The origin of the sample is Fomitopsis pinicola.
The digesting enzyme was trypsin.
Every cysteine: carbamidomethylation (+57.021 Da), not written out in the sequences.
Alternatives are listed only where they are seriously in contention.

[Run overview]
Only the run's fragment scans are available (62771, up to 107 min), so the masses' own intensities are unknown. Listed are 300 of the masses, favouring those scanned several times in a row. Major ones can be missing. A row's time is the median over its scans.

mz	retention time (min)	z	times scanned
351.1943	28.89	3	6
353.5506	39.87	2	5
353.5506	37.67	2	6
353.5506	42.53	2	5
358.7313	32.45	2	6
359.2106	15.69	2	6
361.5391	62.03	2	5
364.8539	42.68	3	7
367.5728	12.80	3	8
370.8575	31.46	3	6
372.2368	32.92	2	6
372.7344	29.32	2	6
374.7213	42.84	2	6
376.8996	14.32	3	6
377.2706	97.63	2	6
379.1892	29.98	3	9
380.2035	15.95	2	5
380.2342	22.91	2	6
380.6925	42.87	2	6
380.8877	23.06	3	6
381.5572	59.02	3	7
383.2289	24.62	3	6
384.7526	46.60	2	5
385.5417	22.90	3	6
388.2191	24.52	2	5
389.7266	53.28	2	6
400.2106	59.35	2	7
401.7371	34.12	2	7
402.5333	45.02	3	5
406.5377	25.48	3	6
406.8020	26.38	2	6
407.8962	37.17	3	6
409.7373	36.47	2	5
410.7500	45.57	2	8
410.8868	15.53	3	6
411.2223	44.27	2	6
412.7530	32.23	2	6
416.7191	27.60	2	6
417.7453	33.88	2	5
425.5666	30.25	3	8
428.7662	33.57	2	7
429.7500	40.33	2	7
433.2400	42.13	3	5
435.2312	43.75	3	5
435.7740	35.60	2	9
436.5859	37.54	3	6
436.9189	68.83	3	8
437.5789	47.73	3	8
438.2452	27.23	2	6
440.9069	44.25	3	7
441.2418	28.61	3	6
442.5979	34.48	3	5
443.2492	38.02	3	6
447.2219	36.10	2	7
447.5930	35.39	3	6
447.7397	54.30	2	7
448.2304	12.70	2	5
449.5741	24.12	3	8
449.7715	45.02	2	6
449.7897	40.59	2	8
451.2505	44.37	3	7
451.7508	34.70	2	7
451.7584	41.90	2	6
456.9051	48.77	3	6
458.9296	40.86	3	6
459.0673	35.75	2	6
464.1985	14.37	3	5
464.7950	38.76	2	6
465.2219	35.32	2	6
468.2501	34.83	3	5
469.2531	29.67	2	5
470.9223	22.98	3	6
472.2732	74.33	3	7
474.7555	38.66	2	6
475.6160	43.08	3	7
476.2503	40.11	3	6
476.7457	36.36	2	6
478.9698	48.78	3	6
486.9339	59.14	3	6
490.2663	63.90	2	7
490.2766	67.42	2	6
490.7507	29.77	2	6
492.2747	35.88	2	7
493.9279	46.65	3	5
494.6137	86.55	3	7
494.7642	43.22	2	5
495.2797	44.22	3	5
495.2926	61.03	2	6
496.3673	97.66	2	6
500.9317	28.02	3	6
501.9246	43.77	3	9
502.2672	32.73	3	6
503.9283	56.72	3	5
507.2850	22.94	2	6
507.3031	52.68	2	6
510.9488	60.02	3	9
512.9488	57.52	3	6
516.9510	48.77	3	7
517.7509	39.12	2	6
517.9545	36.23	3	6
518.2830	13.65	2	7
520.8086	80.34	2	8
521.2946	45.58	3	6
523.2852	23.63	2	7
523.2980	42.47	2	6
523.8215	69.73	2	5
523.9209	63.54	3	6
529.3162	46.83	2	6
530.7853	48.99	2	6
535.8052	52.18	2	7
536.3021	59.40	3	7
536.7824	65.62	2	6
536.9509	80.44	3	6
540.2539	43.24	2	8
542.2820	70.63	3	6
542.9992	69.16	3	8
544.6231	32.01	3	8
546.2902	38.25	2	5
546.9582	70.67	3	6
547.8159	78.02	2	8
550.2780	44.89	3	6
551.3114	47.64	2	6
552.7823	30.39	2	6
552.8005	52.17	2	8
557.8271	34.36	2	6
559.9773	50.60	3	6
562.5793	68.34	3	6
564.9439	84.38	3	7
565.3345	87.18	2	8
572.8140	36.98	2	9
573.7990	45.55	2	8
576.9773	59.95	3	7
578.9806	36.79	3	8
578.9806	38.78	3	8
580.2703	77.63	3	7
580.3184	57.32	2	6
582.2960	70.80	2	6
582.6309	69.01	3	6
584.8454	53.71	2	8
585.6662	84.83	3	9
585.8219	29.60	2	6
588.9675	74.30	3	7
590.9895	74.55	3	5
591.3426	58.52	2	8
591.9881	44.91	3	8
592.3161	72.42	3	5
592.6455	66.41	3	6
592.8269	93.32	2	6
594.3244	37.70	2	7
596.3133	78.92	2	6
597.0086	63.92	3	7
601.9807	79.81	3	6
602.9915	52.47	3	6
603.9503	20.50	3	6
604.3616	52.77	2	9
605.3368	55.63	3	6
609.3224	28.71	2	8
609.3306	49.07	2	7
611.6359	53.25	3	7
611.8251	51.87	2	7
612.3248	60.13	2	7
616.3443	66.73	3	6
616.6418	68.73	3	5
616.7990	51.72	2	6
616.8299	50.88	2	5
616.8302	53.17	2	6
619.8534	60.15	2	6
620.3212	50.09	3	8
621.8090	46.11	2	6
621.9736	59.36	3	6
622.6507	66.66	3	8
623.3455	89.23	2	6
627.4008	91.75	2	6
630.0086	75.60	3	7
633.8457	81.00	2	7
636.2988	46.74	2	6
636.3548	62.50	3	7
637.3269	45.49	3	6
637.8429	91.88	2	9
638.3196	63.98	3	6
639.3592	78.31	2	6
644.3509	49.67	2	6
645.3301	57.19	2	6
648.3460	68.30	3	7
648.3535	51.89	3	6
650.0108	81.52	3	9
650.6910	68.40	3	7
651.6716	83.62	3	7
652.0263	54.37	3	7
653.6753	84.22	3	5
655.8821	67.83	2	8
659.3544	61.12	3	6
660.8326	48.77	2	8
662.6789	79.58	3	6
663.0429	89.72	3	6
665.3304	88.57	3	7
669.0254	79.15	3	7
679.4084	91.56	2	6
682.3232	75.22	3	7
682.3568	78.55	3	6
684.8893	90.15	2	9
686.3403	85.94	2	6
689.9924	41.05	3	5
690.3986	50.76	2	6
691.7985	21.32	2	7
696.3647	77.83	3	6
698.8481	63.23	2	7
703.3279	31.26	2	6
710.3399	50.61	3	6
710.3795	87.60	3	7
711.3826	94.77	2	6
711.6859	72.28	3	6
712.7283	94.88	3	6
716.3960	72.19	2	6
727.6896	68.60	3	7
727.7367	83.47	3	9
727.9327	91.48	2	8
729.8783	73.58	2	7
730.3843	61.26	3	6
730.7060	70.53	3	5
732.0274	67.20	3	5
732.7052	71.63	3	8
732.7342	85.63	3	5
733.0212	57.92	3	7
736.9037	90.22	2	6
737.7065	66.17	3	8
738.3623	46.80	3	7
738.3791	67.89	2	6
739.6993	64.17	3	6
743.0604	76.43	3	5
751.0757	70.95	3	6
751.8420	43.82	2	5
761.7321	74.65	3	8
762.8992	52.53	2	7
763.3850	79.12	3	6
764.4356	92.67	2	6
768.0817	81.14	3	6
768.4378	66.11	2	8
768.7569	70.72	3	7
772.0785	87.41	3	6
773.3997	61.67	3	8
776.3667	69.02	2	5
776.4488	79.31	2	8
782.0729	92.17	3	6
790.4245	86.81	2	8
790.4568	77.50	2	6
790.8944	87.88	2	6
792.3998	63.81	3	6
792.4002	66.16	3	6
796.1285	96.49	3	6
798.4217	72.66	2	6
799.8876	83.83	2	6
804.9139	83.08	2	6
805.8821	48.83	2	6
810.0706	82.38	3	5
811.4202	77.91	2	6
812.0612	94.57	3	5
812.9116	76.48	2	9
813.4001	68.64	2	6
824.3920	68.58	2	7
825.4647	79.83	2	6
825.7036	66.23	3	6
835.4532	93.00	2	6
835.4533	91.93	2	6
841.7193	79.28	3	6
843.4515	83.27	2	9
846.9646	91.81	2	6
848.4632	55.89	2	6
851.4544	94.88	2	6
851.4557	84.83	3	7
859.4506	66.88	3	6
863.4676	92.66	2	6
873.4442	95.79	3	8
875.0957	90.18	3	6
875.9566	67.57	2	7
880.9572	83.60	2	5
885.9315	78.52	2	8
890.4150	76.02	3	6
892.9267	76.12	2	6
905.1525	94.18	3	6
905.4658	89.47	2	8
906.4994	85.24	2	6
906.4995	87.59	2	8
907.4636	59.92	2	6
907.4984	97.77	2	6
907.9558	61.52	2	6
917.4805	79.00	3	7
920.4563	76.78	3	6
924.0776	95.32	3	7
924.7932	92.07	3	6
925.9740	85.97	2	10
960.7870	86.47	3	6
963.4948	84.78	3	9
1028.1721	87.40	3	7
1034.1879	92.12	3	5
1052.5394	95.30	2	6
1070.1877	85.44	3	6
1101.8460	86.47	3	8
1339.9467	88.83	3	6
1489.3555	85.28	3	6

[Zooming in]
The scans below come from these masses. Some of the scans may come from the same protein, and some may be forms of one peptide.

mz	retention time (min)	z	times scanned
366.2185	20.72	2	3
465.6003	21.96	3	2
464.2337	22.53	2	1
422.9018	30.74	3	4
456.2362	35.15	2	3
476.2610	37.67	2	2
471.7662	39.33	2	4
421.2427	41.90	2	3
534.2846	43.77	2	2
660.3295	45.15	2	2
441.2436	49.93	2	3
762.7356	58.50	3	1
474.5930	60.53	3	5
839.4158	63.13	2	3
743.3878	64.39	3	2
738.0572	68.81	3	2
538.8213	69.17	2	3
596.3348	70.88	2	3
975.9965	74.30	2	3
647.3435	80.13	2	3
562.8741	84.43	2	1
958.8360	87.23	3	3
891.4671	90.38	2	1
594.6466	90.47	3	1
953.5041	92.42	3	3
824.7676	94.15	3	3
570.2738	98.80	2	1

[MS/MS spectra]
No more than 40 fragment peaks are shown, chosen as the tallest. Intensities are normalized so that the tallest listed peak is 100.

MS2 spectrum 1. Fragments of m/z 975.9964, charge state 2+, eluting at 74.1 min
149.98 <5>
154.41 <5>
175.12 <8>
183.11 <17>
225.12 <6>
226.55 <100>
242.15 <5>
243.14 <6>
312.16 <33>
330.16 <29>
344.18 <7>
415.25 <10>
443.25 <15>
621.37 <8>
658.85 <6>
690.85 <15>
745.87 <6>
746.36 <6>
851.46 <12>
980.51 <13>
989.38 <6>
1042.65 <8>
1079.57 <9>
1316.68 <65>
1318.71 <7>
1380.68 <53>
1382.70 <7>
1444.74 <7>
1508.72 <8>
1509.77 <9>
Matches:
1. VTEIQPGM[Oxidation]VETEFSIVR | 0.99
Peak identities: y1 175.12, b2-H2O 183.11, internal EI-H2O 225.12, internal IQ 242.15, internal EI 243.14, b3-H2O 312.16, b3 330.16, internal TEI 344.18, a4 415.25, b4 443.25, y5 621.37, y12-CH4SO++ 658.85, y12++ 690.85, y13-H2O++ 745.87, y13-NH3++ 746.36, y7 851.46, y8 980.51, y9 1079.57, y12-CH4SO 1316.68, y12 1380.68, y13-CH4SO 1444.74

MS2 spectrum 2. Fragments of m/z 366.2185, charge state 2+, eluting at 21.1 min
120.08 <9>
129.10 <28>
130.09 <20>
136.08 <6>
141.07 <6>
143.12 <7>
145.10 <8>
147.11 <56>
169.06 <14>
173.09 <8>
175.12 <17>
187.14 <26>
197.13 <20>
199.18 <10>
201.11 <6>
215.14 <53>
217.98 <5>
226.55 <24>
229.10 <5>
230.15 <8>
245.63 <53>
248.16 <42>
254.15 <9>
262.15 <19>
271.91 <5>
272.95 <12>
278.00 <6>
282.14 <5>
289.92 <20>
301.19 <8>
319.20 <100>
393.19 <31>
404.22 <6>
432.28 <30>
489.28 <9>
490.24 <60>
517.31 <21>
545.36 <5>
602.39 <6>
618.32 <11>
Matches:
1. EGLIATK | 0.99
Peak identities: y1-H2O 129.10, y1-NH3 130.09, y1 147.11, b2-H2O 169.06, y2-H2O 230.15, y2 248.16, b3-H2O 282.14, y3-H2O 301.19, y3 319.20, y4 432.28, y5 545.36, y6 602.39

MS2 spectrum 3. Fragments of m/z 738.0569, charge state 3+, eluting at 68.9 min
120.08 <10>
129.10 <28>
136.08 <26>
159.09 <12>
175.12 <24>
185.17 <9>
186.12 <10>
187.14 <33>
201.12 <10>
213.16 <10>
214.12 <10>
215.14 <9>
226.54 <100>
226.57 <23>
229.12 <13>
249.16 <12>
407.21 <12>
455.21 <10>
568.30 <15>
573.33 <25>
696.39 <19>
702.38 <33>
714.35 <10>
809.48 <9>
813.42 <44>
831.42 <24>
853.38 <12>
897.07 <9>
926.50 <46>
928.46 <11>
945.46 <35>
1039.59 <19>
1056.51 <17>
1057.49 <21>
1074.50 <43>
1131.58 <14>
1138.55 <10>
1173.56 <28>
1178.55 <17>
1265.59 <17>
Matches:
1. MVKPEEVLIVENEEGEIVR | 0.99
Peak identities: y1 175.12, internal VL-CO 185.17, internal EV-CO 201.12, internal VL 213.16, internal EV 229.12, b7++ 407.21, internal PEEV 455.21, y5 573.33, y6 702.38, b6 714.35, b7 813.42, y7 831.42, b8 926.50, y8 945.46, b9 1039.59, y9-H2O 1056.51, y9-NH3 1057.49, y9 1074.50, y10 1173.56

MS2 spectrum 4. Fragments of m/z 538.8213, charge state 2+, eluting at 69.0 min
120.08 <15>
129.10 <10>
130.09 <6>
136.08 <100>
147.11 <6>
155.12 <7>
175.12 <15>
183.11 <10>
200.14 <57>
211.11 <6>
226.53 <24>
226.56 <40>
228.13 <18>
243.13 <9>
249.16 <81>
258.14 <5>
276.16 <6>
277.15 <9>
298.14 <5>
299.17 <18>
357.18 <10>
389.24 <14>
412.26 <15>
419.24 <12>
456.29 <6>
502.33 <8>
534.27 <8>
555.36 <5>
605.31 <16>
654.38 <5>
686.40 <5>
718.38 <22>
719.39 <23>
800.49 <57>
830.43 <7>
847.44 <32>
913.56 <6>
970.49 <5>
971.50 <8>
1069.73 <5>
Matches:
1. YIGLQILEK | 0.99
Peak identities: y1-H2O 129.10, y1-NH3 130.09, imm(Y) 136.08, y1 147.11, internal LE 243.13, a2 249.16, y2-H2O 258.14, y2 276.16, b2 277.15, internal GLQ 299.17, y3 389.24, internal IGLQ 412.26, y4 502.33, y7 800.49, y8 913.56

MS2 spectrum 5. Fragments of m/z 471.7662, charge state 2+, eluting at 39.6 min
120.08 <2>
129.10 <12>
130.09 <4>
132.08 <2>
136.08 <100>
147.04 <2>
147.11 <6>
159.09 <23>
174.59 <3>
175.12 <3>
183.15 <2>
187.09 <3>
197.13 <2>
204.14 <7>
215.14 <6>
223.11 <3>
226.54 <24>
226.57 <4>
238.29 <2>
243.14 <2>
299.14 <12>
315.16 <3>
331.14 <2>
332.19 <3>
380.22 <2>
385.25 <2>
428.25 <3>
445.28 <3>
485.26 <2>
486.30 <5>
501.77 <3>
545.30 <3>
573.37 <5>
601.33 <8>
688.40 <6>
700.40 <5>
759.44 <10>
Matches:
1. ELVDTPIR | 0.75
2. EIVDTPIR | 0.15
Peak identities, assuming the first: y1 175.12, a2 215.14, b2 243.14, y3 385.25, y4 486.30, y5 601.33, y6 700.40
Apparently also in the isolation window: YYSGWADKIQGK, charge 3, m/z 472.57; its peaks: y1 147.11, y2 204.14, y3 332.19, y4 445.28, y5 573.37, y6 688.40, y7 759.44

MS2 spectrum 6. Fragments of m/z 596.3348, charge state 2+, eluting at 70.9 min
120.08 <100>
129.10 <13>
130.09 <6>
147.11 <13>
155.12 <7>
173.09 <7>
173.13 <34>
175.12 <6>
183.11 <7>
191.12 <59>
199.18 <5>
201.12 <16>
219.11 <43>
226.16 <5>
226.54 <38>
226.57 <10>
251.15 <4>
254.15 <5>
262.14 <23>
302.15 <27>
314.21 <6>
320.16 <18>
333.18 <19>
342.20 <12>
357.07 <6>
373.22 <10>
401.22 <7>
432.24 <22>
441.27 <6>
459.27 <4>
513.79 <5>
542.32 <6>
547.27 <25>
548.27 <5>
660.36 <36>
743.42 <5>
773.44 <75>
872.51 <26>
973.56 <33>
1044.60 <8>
Matches:
1. FATVLLDVADK | 0.99
Peak identities: imm(F) 120.08, y1-H2O 129.10, y1-NH3 130.09, y1 147.11, internal AT 173.09, internal TV-CO 173.13, internal TV-H2O 183.11, a2 191.12, internal TV 201.12, b2 219.11, y2 262.14, b3-H2O 302.15, internal TVL 314.21, b3 320.16, y3 333.18, internal LLD 342.20, b4-H2O 401.22, y4 432.24, internal VLLD 441.27, y10-H2O++ 513.79, y5 547.27, y6 660.36, y7 773.44, y8 872.51, y9 973.56, y10 1044.60

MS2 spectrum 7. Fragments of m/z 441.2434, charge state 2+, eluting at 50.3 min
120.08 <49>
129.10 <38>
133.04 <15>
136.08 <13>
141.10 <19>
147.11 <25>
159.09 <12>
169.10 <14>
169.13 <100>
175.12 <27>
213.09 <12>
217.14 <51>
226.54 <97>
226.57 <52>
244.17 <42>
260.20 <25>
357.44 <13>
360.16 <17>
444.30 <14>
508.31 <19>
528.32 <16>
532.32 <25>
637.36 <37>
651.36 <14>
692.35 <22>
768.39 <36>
Matches:
1. LMETFIK | 0.95
Peak identities: imm(F) 120.08, y1-H2O 129.10, y1 147.11, a2 217.14, y2 260.20, y4 508.31, y5 637.36, y6 768.39

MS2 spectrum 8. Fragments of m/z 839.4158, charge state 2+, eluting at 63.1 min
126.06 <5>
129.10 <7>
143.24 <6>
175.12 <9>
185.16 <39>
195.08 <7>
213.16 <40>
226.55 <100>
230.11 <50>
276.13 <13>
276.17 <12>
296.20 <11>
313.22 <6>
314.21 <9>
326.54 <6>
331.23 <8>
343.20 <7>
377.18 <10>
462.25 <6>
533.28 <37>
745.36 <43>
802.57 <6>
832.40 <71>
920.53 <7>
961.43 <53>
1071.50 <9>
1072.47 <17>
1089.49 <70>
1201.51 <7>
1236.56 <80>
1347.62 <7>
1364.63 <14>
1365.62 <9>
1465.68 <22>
Matches:
1. VLTQFQESPDAWTR | 0.99
Peak identities: y1 175.12, a2 185.16, b2 213.16, internal TQ 230.11, internal QF 276.13, y2 276.17, b3-H2O 296.20, b3 314.21, internal LTQ 343.20, internal TQF 377.18, y3 462.25, y4 533.28, y6 745.36, y7 832.40, y8 961.43, y9-H2O 1071.50, y9-NH3 1072.47, y9 1089.49, y10 1236.56, y11-NH3 1347.62, y11 1364.63, y12 1465.68

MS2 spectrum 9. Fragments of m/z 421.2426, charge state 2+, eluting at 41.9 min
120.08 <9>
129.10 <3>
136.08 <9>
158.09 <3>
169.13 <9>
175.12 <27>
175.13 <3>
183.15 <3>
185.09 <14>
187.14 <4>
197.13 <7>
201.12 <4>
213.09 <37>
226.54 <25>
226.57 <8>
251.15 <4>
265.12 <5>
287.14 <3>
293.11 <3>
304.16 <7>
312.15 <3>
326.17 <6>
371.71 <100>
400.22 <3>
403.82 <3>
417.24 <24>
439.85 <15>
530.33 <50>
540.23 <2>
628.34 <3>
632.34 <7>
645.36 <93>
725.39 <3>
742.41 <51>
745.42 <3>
Matches:
1. VPDILER | 0.99
Peak identities: y1-NH3 158.09, a2 169.13, y1 175.12, internal PD-CO 185.09, b2 197.13, internal PD 213.09, y2-NH3 287.14, y2 304.16, b3 312.15, internal PDI 326.17, y6++ 371.71, y3-NH3 400.22, y3 417.24, y4 530.33, y5 645.36, y6-NH3 725.39, y6 742.41

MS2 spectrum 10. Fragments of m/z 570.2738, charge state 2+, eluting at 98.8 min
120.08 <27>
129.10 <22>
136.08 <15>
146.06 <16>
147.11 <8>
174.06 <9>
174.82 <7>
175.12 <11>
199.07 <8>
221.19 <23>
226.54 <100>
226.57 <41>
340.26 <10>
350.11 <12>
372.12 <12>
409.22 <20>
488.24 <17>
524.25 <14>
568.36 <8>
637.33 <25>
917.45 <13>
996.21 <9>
Matches:
1. [Acetyl]-MESILDFSR | 0.99
Peak identities: imm(F) 120.08, a1 146.06, b1 174.06, y1 175.12, b3-H2O 372.12, y3 409.22, y4 524.25, y5 637.33

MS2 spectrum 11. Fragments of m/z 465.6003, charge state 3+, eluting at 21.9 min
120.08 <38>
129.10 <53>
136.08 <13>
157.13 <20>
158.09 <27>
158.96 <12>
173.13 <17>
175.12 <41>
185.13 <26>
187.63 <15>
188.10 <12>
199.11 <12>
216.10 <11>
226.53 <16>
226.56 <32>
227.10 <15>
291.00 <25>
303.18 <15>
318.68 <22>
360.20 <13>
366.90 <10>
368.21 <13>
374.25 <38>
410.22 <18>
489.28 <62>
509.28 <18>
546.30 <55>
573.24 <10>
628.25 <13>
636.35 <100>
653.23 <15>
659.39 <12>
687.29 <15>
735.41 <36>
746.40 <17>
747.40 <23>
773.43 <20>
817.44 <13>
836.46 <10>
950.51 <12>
Matches:
1. KSGHVINLGSVAGR | 0.99
Peak identities: y1-NH3 158.09, y1 175.12, b2-NH3 199.11, y3 303.18, b7-NH3++ 360.20, b4 410.22, y5 489.28, b5 509.28, y6 546.30, y7 659.39, y8 773.43

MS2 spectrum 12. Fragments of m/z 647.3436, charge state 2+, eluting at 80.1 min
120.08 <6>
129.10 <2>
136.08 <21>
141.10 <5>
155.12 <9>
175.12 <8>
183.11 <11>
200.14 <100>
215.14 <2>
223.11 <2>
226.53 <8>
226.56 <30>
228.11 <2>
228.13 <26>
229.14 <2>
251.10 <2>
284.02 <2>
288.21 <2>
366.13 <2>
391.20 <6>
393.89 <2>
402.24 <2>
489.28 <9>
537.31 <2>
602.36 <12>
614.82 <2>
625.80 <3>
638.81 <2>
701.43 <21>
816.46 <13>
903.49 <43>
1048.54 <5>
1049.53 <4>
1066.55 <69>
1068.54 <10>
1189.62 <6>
Matches:
1. NIYSDVLSNLR | 0.99
Peak identities: imm(Y) 136.08, y1 175.12, a2 200.14, internal YS-CO 223.11, b2 228.13, internal YS 251.10, y2 288.21, internal YSD 366.13, b3 391.20, y3 402.24, y4 489.28, y5 602.36, y6 701.43, y7 816.46, y8 903.49, y9-H2O 1048.54, y9-NH3 1049.53, y9 1066.55

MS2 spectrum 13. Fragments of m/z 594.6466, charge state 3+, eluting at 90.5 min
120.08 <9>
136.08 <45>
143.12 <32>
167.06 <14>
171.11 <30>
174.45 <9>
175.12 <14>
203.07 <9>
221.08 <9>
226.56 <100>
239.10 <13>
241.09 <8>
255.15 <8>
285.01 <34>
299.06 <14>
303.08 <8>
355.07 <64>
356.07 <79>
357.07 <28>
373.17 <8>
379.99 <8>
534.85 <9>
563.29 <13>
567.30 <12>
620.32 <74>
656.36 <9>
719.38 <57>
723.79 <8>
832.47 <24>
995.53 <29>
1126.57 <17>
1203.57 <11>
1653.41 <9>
Matches:
1. AVVASDIMYIVGQYPR | 0.99
Peak identities: imm(Y) 136.08, a2 143.12, b2 171.11, y1 175.12, y2-NH3 255.15, internal VASD 373.17, y4 563.29, y5 620.32, b7 656.36, y6 719.38, y7 832.47, y8 995.53, y9 1126.57

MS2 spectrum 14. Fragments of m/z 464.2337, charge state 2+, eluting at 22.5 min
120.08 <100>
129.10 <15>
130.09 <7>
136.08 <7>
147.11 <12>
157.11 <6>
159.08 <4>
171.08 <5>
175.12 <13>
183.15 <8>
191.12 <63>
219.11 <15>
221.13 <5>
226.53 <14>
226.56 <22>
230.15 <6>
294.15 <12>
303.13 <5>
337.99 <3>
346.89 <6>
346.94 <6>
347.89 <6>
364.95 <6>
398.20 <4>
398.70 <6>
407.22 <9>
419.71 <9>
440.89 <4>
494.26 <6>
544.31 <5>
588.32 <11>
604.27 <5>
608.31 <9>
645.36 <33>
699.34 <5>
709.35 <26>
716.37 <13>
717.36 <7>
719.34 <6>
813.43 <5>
Matches:
1. AFTNSLM[Oxidation]K | 0.99
Peak identities: imm(F) 120.08, y1-H2O 129.10, y1-NH3 130.09, y1 147.11, a2 191.12, b2 219.11, y2-CH4SO 230.15, y2 294.15, internal TNS 303.13, y7-H2O++ 419.71, y4 494.26, y5-CH4SO 544.31, y5 608.31, y6-CH4SO 645.36, y6 709.35, b7-CH4SO 717.36

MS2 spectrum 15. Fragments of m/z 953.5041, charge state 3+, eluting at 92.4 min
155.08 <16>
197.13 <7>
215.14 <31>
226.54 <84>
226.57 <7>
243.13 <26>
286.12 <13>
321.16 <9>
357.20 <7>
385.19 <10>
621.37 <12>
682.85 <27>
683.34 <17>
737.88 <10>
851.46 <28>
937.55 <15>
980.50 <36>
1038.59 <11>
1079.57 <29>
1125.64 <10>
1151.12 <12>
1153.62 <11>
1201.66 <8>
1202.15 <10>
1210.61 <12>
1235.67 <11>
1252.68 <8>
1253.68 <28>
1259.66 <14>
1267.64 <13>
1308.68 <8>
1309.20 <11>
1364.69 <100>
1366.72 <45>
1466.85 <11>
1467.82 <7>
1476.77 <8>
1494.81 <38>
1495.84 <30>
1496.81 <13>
Compared with scan 1, this peptide measures about 907.51 Da heavier. Shared peaks include scan 1's y5, y7, y8 and y9.
Matches:
1. ELVDTPIRVTEIQPGMVETEFSIVR | 0.90
Peak identities: internal PG 155.08, a2 215.14, b2 243.13, internal PGM 286.12, internal PGMV 385.19, y5 621.37, y12++ 682.85, y13-H2O++ 737.88, y7 851.46, y8 980.50, y9 1079.57, y20++ 1151.12, y10 1210.61, b11-H2O 1235.67, b11 1253.68, y11 1267.64, y23++ 1308.68, y12 1364.69, b13 1494.81

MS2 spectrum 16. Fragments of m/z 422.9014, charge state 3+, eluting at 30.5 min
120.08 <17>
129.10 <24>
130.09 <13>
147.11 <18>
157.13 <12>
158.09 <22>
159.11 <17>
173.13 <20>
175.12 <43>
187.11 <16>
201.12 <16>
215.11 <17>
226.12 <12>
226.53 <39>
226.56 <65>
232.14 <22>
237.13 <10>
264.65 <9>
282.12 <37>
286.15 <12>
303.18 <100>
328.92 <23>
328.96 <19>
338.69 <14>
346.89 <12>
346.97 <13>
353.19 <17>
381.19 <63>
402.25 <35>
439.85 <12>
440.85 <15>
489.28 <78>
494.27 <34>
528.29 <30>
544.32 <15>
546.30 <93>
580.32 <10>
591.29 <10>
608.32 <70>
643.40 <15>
Relative to scan 11, this peptide measures about 128.10 Da lighter. Shared peaks include that scan's y1, y3, y5 and y6. Moved by the same mass: that scan's b4 to 282.12 (b3 here), b5 to 381.19 (b4 here).
Matches:
1. SGHVINLGSVAGR | 0.99
Peak identities: y1-NH3 158.09, internal SV-CO 159.11, y1 175.12, internal SV 187.11, y2-NH3 215.11, y2 232.14, internal HV 237.13, y6-H2O++ 264.65, b3 282.12, y3-NH3 286.15, y3 303.18, a4 353.19, b4 381.19, y4 402.25, y5 489.28, b5 494.27, y6-H2O 528.29, y6 546.30, a6 580.32, b6-NH3 591.29, b6 608.32

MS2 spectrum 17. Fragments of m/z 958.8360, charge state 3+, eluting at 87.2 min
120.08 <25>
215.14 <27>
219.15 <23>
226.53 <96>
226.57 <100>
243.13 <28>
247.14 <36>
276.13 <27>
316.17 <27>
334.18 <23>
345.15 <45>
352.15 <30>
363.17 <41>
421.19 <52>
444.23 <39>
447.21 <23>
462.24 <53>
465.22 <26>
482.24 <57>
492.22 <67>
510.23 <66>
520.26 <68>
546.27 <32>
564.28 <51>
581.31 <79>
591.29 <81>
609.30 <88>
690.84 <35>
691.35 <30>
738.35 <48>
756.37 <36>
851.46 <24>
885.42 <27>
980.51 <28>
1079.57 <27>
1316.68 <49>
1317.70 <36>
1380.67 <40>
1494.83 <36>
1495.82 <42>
Relative to scan 15, the neutral mass is about 16.00 Da heavier. Recurring here: that scan's b2, b13, y7, y8 and y9. Moved by the same mass, divided by the ion's charge: scan 15's y12 to 1380.67, y12++ to 690.84, y23++ to 1316.68.
Matches:
1. ELVDTPIRVTEIQPGM[Oxidation]VETEFSIVR | 0.60
Peak identities: imm(F) 120.08, a2 215.14, b2 243.13, y8-NH3++ 482.24, y12++ 690.84, y7 851.46, y8 980.51, y9 1079.57, y23++ 1316.68, y12 1380.67, b13 1494.83, b13 isotope 1495.82

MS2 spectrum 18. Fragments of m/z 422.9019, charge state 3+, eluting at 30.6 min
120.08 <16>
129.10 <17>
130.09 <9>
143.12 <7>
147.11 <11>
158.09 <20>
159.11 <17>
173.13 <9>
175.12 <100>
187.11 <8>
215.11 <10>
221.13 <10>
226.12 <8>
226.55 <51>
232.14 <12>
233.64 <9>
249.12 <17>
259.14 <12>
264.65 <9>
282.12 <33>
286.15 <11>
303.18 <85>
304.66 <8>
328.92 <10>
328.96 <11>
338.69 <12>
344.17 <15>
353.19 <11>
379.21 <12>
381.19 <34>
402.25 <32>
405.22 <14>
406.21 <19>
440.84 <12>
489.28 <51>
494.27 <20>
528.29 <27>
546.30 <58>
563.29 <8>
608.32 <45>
The same precursor as scan 16 and at about the same time. The peaks in common include scan 16's b5, b6, y1, y2, y3, y4, y5 and y6.
Matches:
1. SGHVINLGSVAGR | 0.99
Peak identities: y1-NH3 158.09, internal SV-CO 159.11, y1 175.12, internal SV 187.11, y2-NH3 215.11, y2 232.14, y6-H2O++ 264.65, b3 282.12, y3-NH3 286.15, y3 303.18, b6++ 304.66, a4 353.19, b4 381.19, y4 402.25, y5 489.28, b5 494.27, y6-H2O 528.29, y6 546.30, b6 608.32

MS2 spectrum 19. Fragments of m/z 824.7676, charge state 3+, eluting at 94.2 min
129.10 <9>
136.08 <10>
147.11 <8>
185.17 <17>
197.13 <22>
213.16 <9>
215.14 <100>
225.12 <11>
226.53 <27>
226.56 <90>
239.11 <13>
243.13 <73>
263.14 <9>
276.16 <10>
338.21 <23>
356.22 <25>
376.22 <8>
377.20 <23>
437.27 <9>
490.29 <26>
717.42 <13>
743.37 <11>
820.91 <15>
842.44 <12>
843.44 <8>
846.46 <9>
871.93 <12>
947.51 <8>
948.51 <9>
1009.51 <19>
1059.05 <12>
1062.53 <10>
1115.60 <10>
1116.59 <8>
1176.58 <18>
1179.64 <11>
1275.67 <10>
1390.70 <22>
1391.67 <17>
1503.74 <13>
Matches:
1. ELLVYLTHLDVNDTENILTEK | 0.99
Peak identities: y1-H2O 129.10, imm(Y) 136.08, y1 147.11, internal LV-CO 185.17, internal LV 213.16, a2 215.14, b2-H2O 225.12, internal TH 239.11, b2 243.13, internal VY 263.14, y2 276.16, b3-H2O 338.21, b3 356.22, internal LVY 376.22, y3 377.20, b4-H2O 437.27, y4 490.29, y6 717.42, y13-H2O++ 743.37, y14++ 820.91, y7 846.46, y8 947.51, y17++ 1009.51, y18++ 1059.05, y9 1062.53, y10 1176.58, b10-H2O 1179.64, y13 1503.74

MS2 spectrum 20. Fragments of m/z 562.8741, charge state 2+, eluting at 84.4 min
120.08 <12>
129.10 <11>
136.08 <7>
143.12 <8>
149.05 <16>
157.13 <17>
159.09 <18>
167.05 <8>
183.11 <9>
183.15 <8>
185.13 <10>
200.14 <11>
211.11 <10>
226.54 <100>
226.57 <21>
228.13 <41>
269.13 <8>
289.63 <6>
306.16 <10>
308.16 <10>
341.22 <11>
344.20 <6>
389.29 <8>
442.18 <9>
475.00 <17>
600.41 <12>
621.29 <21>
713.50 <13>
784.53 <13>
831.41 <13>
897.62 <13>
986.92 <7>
Matches:
1. LNLALVQILK | 0.90
Peak identities: y1-H2O 129.10, a2 200.14, b2-NH3 211.11, b2 228.13, b3 341.22, y5 600.41, y6 713.50, y7 784.53, y8 897.62

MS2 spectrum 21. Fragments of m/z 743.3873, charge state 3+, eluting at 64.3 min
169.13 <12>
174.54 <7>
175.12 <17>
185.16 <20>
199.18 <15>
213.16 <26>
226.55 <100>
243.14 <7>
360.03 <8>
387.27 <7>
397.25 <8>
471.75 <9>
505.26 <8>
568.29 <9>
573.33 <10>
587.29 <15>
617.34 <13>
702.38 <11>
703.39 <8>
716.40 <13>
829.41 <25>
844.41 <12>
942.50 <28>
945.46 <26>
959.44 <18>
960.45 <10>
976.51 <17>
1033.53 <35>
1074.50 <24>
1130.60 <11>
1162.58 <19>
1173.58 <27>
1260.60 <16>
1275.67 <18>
Against scan 3, the neutral mass is about 15.99 Da heavier. The peaks in common include scan 3's y1, y5, y6, y8, y9 and y10. Moved by the same mass: scan 3's b7 to 829.41, b8 to 942.50.
Matches:
1. M[Oxidation]VKPEEVLIVENEEGEIVR | 0.99
Peak identities: y1 175.12, y3 387.27, b8++ 471.75, y5 573.33, y10++ 587.29, y6 702.38, b7 829.41, b8 942.50, y8 945.46, y9 1074.50, y10 1173.58

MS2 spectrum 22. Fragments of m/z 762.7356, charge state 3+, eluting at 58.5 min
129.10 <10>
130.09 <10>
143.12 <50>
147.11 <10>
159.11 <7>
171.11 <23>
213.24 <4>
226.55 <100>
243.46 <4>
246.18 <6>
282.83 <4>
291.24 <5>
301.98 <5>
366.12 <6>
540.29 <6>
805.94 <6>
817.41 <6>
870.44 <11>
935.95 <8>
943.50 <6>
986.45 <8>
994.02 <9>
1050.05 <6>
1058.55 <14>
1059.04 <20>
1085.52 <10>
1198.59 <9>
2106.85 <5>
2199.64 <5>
Matches:
1. AVETEANRDVLLNAHLYMVK | 0.99
Peak identities: y1-H2O 129.10, y1-NH3 130.09, a2 143.12, y1 147.11, b2 171.11, y2 246.18, y4 540.29, b15++ 817.41, y16++ 943.50, b9 986.45, y17++ 994.02, y18-NH3++ 1050.05, y18++ 1058.55, y18++ isotope 1059.04, b10 1085.52, b11 1198.59

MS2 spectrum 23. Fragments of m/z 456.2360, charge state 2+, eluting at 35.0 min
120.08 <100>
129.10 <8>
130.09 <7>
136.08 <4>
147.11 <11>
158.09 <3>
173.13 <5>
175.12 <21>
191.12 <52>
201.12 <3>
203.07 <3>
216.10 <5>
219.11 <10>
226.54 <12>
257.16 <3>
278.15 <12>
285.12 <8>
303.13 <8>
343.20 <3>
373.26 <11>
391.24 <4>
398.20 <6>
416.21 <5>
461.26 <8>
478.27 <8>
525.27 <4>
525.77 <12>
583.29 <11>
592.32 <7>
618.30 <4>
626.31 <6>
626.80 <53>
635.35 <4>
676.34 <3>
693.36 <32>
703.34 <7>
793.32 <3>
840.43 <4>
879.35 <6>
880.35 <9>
Compared with scan 14, this peptide measures about 16.00 Da lighter. Shared peaks include that scan's b2 and y1. Shifted by that mass: that scan's y2 to 278.15, y4 to 478.27, y5 to 592.32, y6 to 693.36.
Matches:
1. AFTNSLMK | 0.99
Peak identities: imm(F) 120.08, y1-H2O 129.10, y1-NH3 130.09, y1 147.11, internal SL-CO 173.13, a2 191.12, internal SL 201.12, internal TN 216.10, b2 219.11, y2 278.15, internal TNS-H2O 285.12, internal TNS 303.13, y3 391.24, internal TNSL 416.21, y4 478.27, y5 592.32, y6-NH3 676.34, y6 693.36, y7 840.43

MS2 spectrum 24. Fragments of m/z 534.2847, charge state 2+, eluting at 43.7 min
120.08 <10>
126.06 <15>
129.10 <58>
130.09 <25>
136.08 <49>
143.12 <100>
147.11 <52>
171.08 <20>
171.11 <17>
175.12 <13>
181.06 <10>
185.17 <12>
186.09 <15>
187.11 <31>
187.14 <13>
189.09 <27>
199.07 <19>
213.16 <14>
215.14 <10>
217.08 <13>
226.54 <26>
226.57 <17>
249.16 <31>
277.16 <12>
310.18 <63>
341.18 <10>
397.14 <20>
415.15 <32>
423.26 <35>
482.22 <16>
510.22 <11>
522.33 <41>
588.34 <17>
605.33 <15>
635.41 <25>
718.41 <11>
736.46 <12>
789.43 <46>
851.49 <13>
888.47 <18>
Matches:
1. ESDTIVLYK | 0.99
Peak identities: y1-H2O 129.10, y1-NH3 130.09, imm(Y) 136.08, y1 147.11, internal IV-CO 185.17, internal TI-CO 187.14, a2 189.09, b2-H2O 199.07, internal IV 213.16, internal TI 215.14, b2 217.08, internal LY-CO 249.16, internal LY 277.16, y2 310.18, b4-H2O 415.15, y3 423.26, y4 522.33, y5 635.41, y6 736.46, y7 851.49

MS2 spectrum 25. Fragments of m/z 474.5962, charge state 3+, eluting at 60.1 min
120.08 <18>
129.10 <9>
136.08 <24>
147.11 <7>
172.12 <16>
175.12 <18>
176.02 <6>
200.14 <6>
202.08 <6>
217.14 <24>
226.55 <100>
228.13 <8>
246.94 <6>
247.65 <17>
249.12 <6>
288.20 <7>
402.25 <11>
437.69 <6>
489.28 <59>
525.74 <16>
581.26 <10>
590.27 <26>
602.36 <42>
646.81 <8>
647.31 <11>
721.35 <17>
Against scan 12, this peptide measures about 128.09 Da heavier. Recurring here: that scan's y1, y2, y3, y4 and y5.
Matches:
1. KNIYSDVLSNLR | 0.99
Peak identities: imm(Y) 136.08, y1 175.12, y2 288.20, y3 402.25, y4 489.28, y5 602.36, b6 721.35

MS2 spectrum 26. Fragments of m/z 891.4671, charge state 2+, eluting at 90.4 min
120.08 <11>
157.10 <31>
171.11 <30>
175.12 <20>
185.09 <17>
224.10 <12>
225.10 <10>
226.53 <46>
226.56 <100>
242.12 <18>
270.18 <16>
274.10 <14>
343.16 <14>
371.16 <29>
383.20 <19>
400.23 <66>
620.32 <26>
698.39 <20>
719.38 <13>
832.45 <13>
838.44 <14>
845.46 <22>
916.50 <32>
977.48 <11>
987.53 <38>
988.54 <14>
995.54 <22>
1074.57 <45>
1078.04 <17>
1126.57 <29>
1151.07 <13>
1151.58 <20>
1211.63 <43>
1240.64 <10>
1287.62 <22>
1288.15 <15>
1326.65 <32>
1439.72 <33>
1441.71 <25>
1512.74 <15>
The same neutral mass as scan 13, at another charge and at about the same time. Recurring here: that scan's b2, y1, y5, y6, y8 and y9.
Matches:
1. AVVASDIMYIVGQYPR | 0.98
Peak identities: b2 171.11, y1 175.12, b3 270.18, internal ASD 274.10, y5 620.32, y6 719.38, y7 832.45, y8 995.54, y9 1126.57, y12 1441.71, y13 1512.74

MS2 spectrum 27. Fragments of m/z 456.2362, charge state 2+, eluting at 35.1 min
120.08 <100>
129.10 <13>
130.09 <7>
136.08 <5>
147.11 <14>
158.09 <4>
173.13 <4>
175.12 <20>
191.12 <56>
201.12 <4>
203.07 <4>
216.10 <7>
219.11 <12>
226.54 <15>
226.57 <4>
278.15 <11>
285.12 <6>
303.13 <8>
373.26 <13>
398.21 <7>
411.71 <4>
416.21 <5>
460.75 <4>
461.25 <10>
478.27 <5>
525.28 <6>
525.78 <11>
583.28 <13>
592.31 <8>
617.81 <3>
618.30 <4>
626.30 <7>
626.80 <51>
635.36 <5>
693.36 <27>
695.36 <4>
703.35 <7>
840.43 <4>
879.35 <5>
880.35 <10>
The same precursor as scan 23 and at about the same time. Recurring here: that scan's b2, y1, y2, y4, y5, y6 and y7.
Matches:
1. AFTNSLMK | 0.99
Peak identities: imm(F) 120.08, y1-H2O 129.10, y1-NH3 130.09, y1 147.11, internal SL-CO 173.13, a2 191.12, internal SL 201.12, internal TN 216.10, b2 219.11, y2 278.15, internal TNS-H2O 285.12, internal TNS 303.13, y7-H2O++ 411.71, internal TNSL 416.21, y4 478.27, y5 592.31, y6 693.36, y7 840.43

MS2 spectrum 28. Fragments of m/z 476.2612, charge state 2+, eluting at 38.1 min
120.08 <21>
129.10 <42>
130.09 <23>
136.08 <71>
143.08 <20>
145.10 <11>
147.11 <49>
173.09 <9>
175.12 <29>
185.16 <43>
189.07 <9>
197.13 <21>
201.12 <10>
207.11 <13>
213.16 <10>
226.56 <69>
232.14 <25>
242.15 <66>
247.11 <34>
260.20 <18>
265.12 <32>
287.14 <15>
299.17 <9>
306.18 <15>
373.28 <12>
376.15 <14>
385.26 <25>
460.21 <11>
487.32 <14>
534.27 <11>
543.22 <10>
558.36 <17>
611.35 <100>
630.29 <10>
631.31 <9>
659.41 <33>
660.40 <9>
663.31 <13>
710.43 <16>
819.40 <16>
Matches:
1. EYTANLLK | 0.99
Peak identities: y1-H2O 129.10, y1-NH3 130.09, imm(Y) 136.08, y1 147.11, y2 260.20, a2 265.12, internal TAN 287.14, y3 373.28, b3-H2O 376.15, y4 487.32, y5 558.36, y6 659.41

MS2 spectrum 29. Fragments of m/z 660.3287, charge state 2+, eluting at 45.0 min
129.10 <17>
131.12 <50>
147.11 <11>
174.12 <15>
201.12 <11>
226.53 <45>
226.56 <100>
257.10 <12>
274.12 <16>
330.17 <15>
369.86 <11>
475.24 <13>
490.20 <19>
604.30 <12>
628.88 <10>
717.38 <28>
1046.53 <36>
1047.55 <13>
Matches:
1. LCSEILEEAQK | 0.99
Peak identities: y1-H2O 129.10, y1 147.11, b2 274.12, y4 475.24, b4 490.20, y5 604.30, y6 717.38, y9 1046.53

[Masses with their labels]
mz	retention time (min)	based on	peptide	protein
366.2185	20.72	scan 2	EGLIATK	Importin N-terminal domain-containing protein (S8ELB4)
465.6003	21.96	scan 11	KSGHVINLGSVAGR	NAD-binding protein (S8ELN7)
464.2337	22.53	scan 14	AFTNSLM[Oxidation]K	NAD-binding protein (S8ELN7)
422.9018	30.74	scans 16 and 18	SGHVINLGSVAGR	NAD-binding protein (S8ELN7)
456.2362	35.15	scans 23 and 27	AFTNSLMK	NAD-binding protein (S8ELN7)
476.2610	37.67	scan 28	EYTANLLK	Importin N-terminal domain-containing protein (S8ELB4)
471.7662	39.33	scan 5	ELVDTPIR (I or L uncertain)	NAD-binding protein (S8ELN7)
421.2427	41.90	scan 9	VPDILER	Importin N-terminal domain-containing protein (S8ELB4)
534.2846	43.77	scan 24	ESDTIVLYK	Importin N-terminal domain-containing protein (S8ELB4)
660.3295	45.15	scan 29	LCSEILEEAQK	Importin N-terminal domain-containing protein (S8ELB4)
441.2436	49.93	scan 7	LMETFIK	Importin N-terminal domain-containing protein (S8ELB4)
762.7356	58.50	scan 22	AVETEANRDVLLNAHLYMVK	Importin N-terminal domain-containing protein (S8ELB4)
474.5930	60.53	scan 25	KNIYSDVLSNLR	Importin N-terminal domain-containing protein (S8ELB4)
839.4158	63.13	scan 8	VLTQFQESPDAWTR	Importin N-terminal domain-containing protein (S8ELB4)
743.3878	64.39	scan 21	M[Oxidation]VKPEEVLIVENEEGEIVR	Importin N-terminal domain-containing protein (S8ELB4)
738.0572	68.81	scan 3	MVKPEEVLIVENEEGEIVR	Importin N-terminal domain-containing protein (S8ELB4)
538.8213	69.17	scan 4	YIGLQILEK	Importin N-terminal domain-containing protein (S8ELB4)
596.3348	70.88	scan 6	FATVLLDVADK	NAD-binding protein (S8ELN7)
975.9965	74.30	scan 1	VTEIQPGM[Oxidation]VETEFSIVR	NAD-binding protein (S8ELN7)
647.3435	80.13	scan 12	NIYSDVLSNLR	Importin N-terminal domain-containing protein (S8ELB4)
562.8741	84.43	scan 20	LNLALVQILK	Importin N-terminal domain-containing protein (S8ELB4)
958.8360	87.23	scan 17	ELVDTPIRVTEIQPGM[Oxidation]VETEFSIVR (uncertain)	NAD-binding protein (S8ELN7), if the peptide is right
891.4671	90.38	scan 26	AVVASDIMYIVGQYPR	Importin N-terminal domain-containing protein (S8ELB4)
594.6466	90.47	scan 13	AVVASDIMYIVGQYPR	Importin N-terminal domain-containing protein (S8ELB4)
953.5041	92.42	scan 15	ELVDTPIRVTEIQPGMVETEFSIVR	NAD-binding protein (S8ELN7)
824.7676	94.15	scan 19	ELLVYLTHLDVNDTENILTEK	Importin N-terminal domain-containing protein (S8ELB4)
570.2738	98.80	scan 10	[Acetyl]-MESILDFSR	Importin N-terminal domain-containing protein (S8ELB4)

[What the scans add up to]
- Scans 1, 5, 6, 11, 14, 15, 16, 18, 23 and 27: 7 peptides of NAD-binding protein (FOMPIDRAFT_158881, S8ELN7, Fomitopsis schrenkii). These scans cover residues 99-109, 176-189 and 207-239 of its 299 residues. Scan 17 may belong here too.
- Scans 2, 3, 4, 7, 8, 9, 10, 12, 13, 19, 20, 21, 22, 24, 25, 26, 28 and 29: 16 peptides of Importin N-terminal domain-containing protein (FOMPIDRAFT_1012966, S8ELB4, Fomitopsis schrenkii). These scans cover residues 1-9, 37-57, 65-73, 118-127, 196-206, 325-344, 402-413, 420-438, 443-451, 455-475, 540-555, 726-732, 749-755 and 973-980 of its 1068 residues.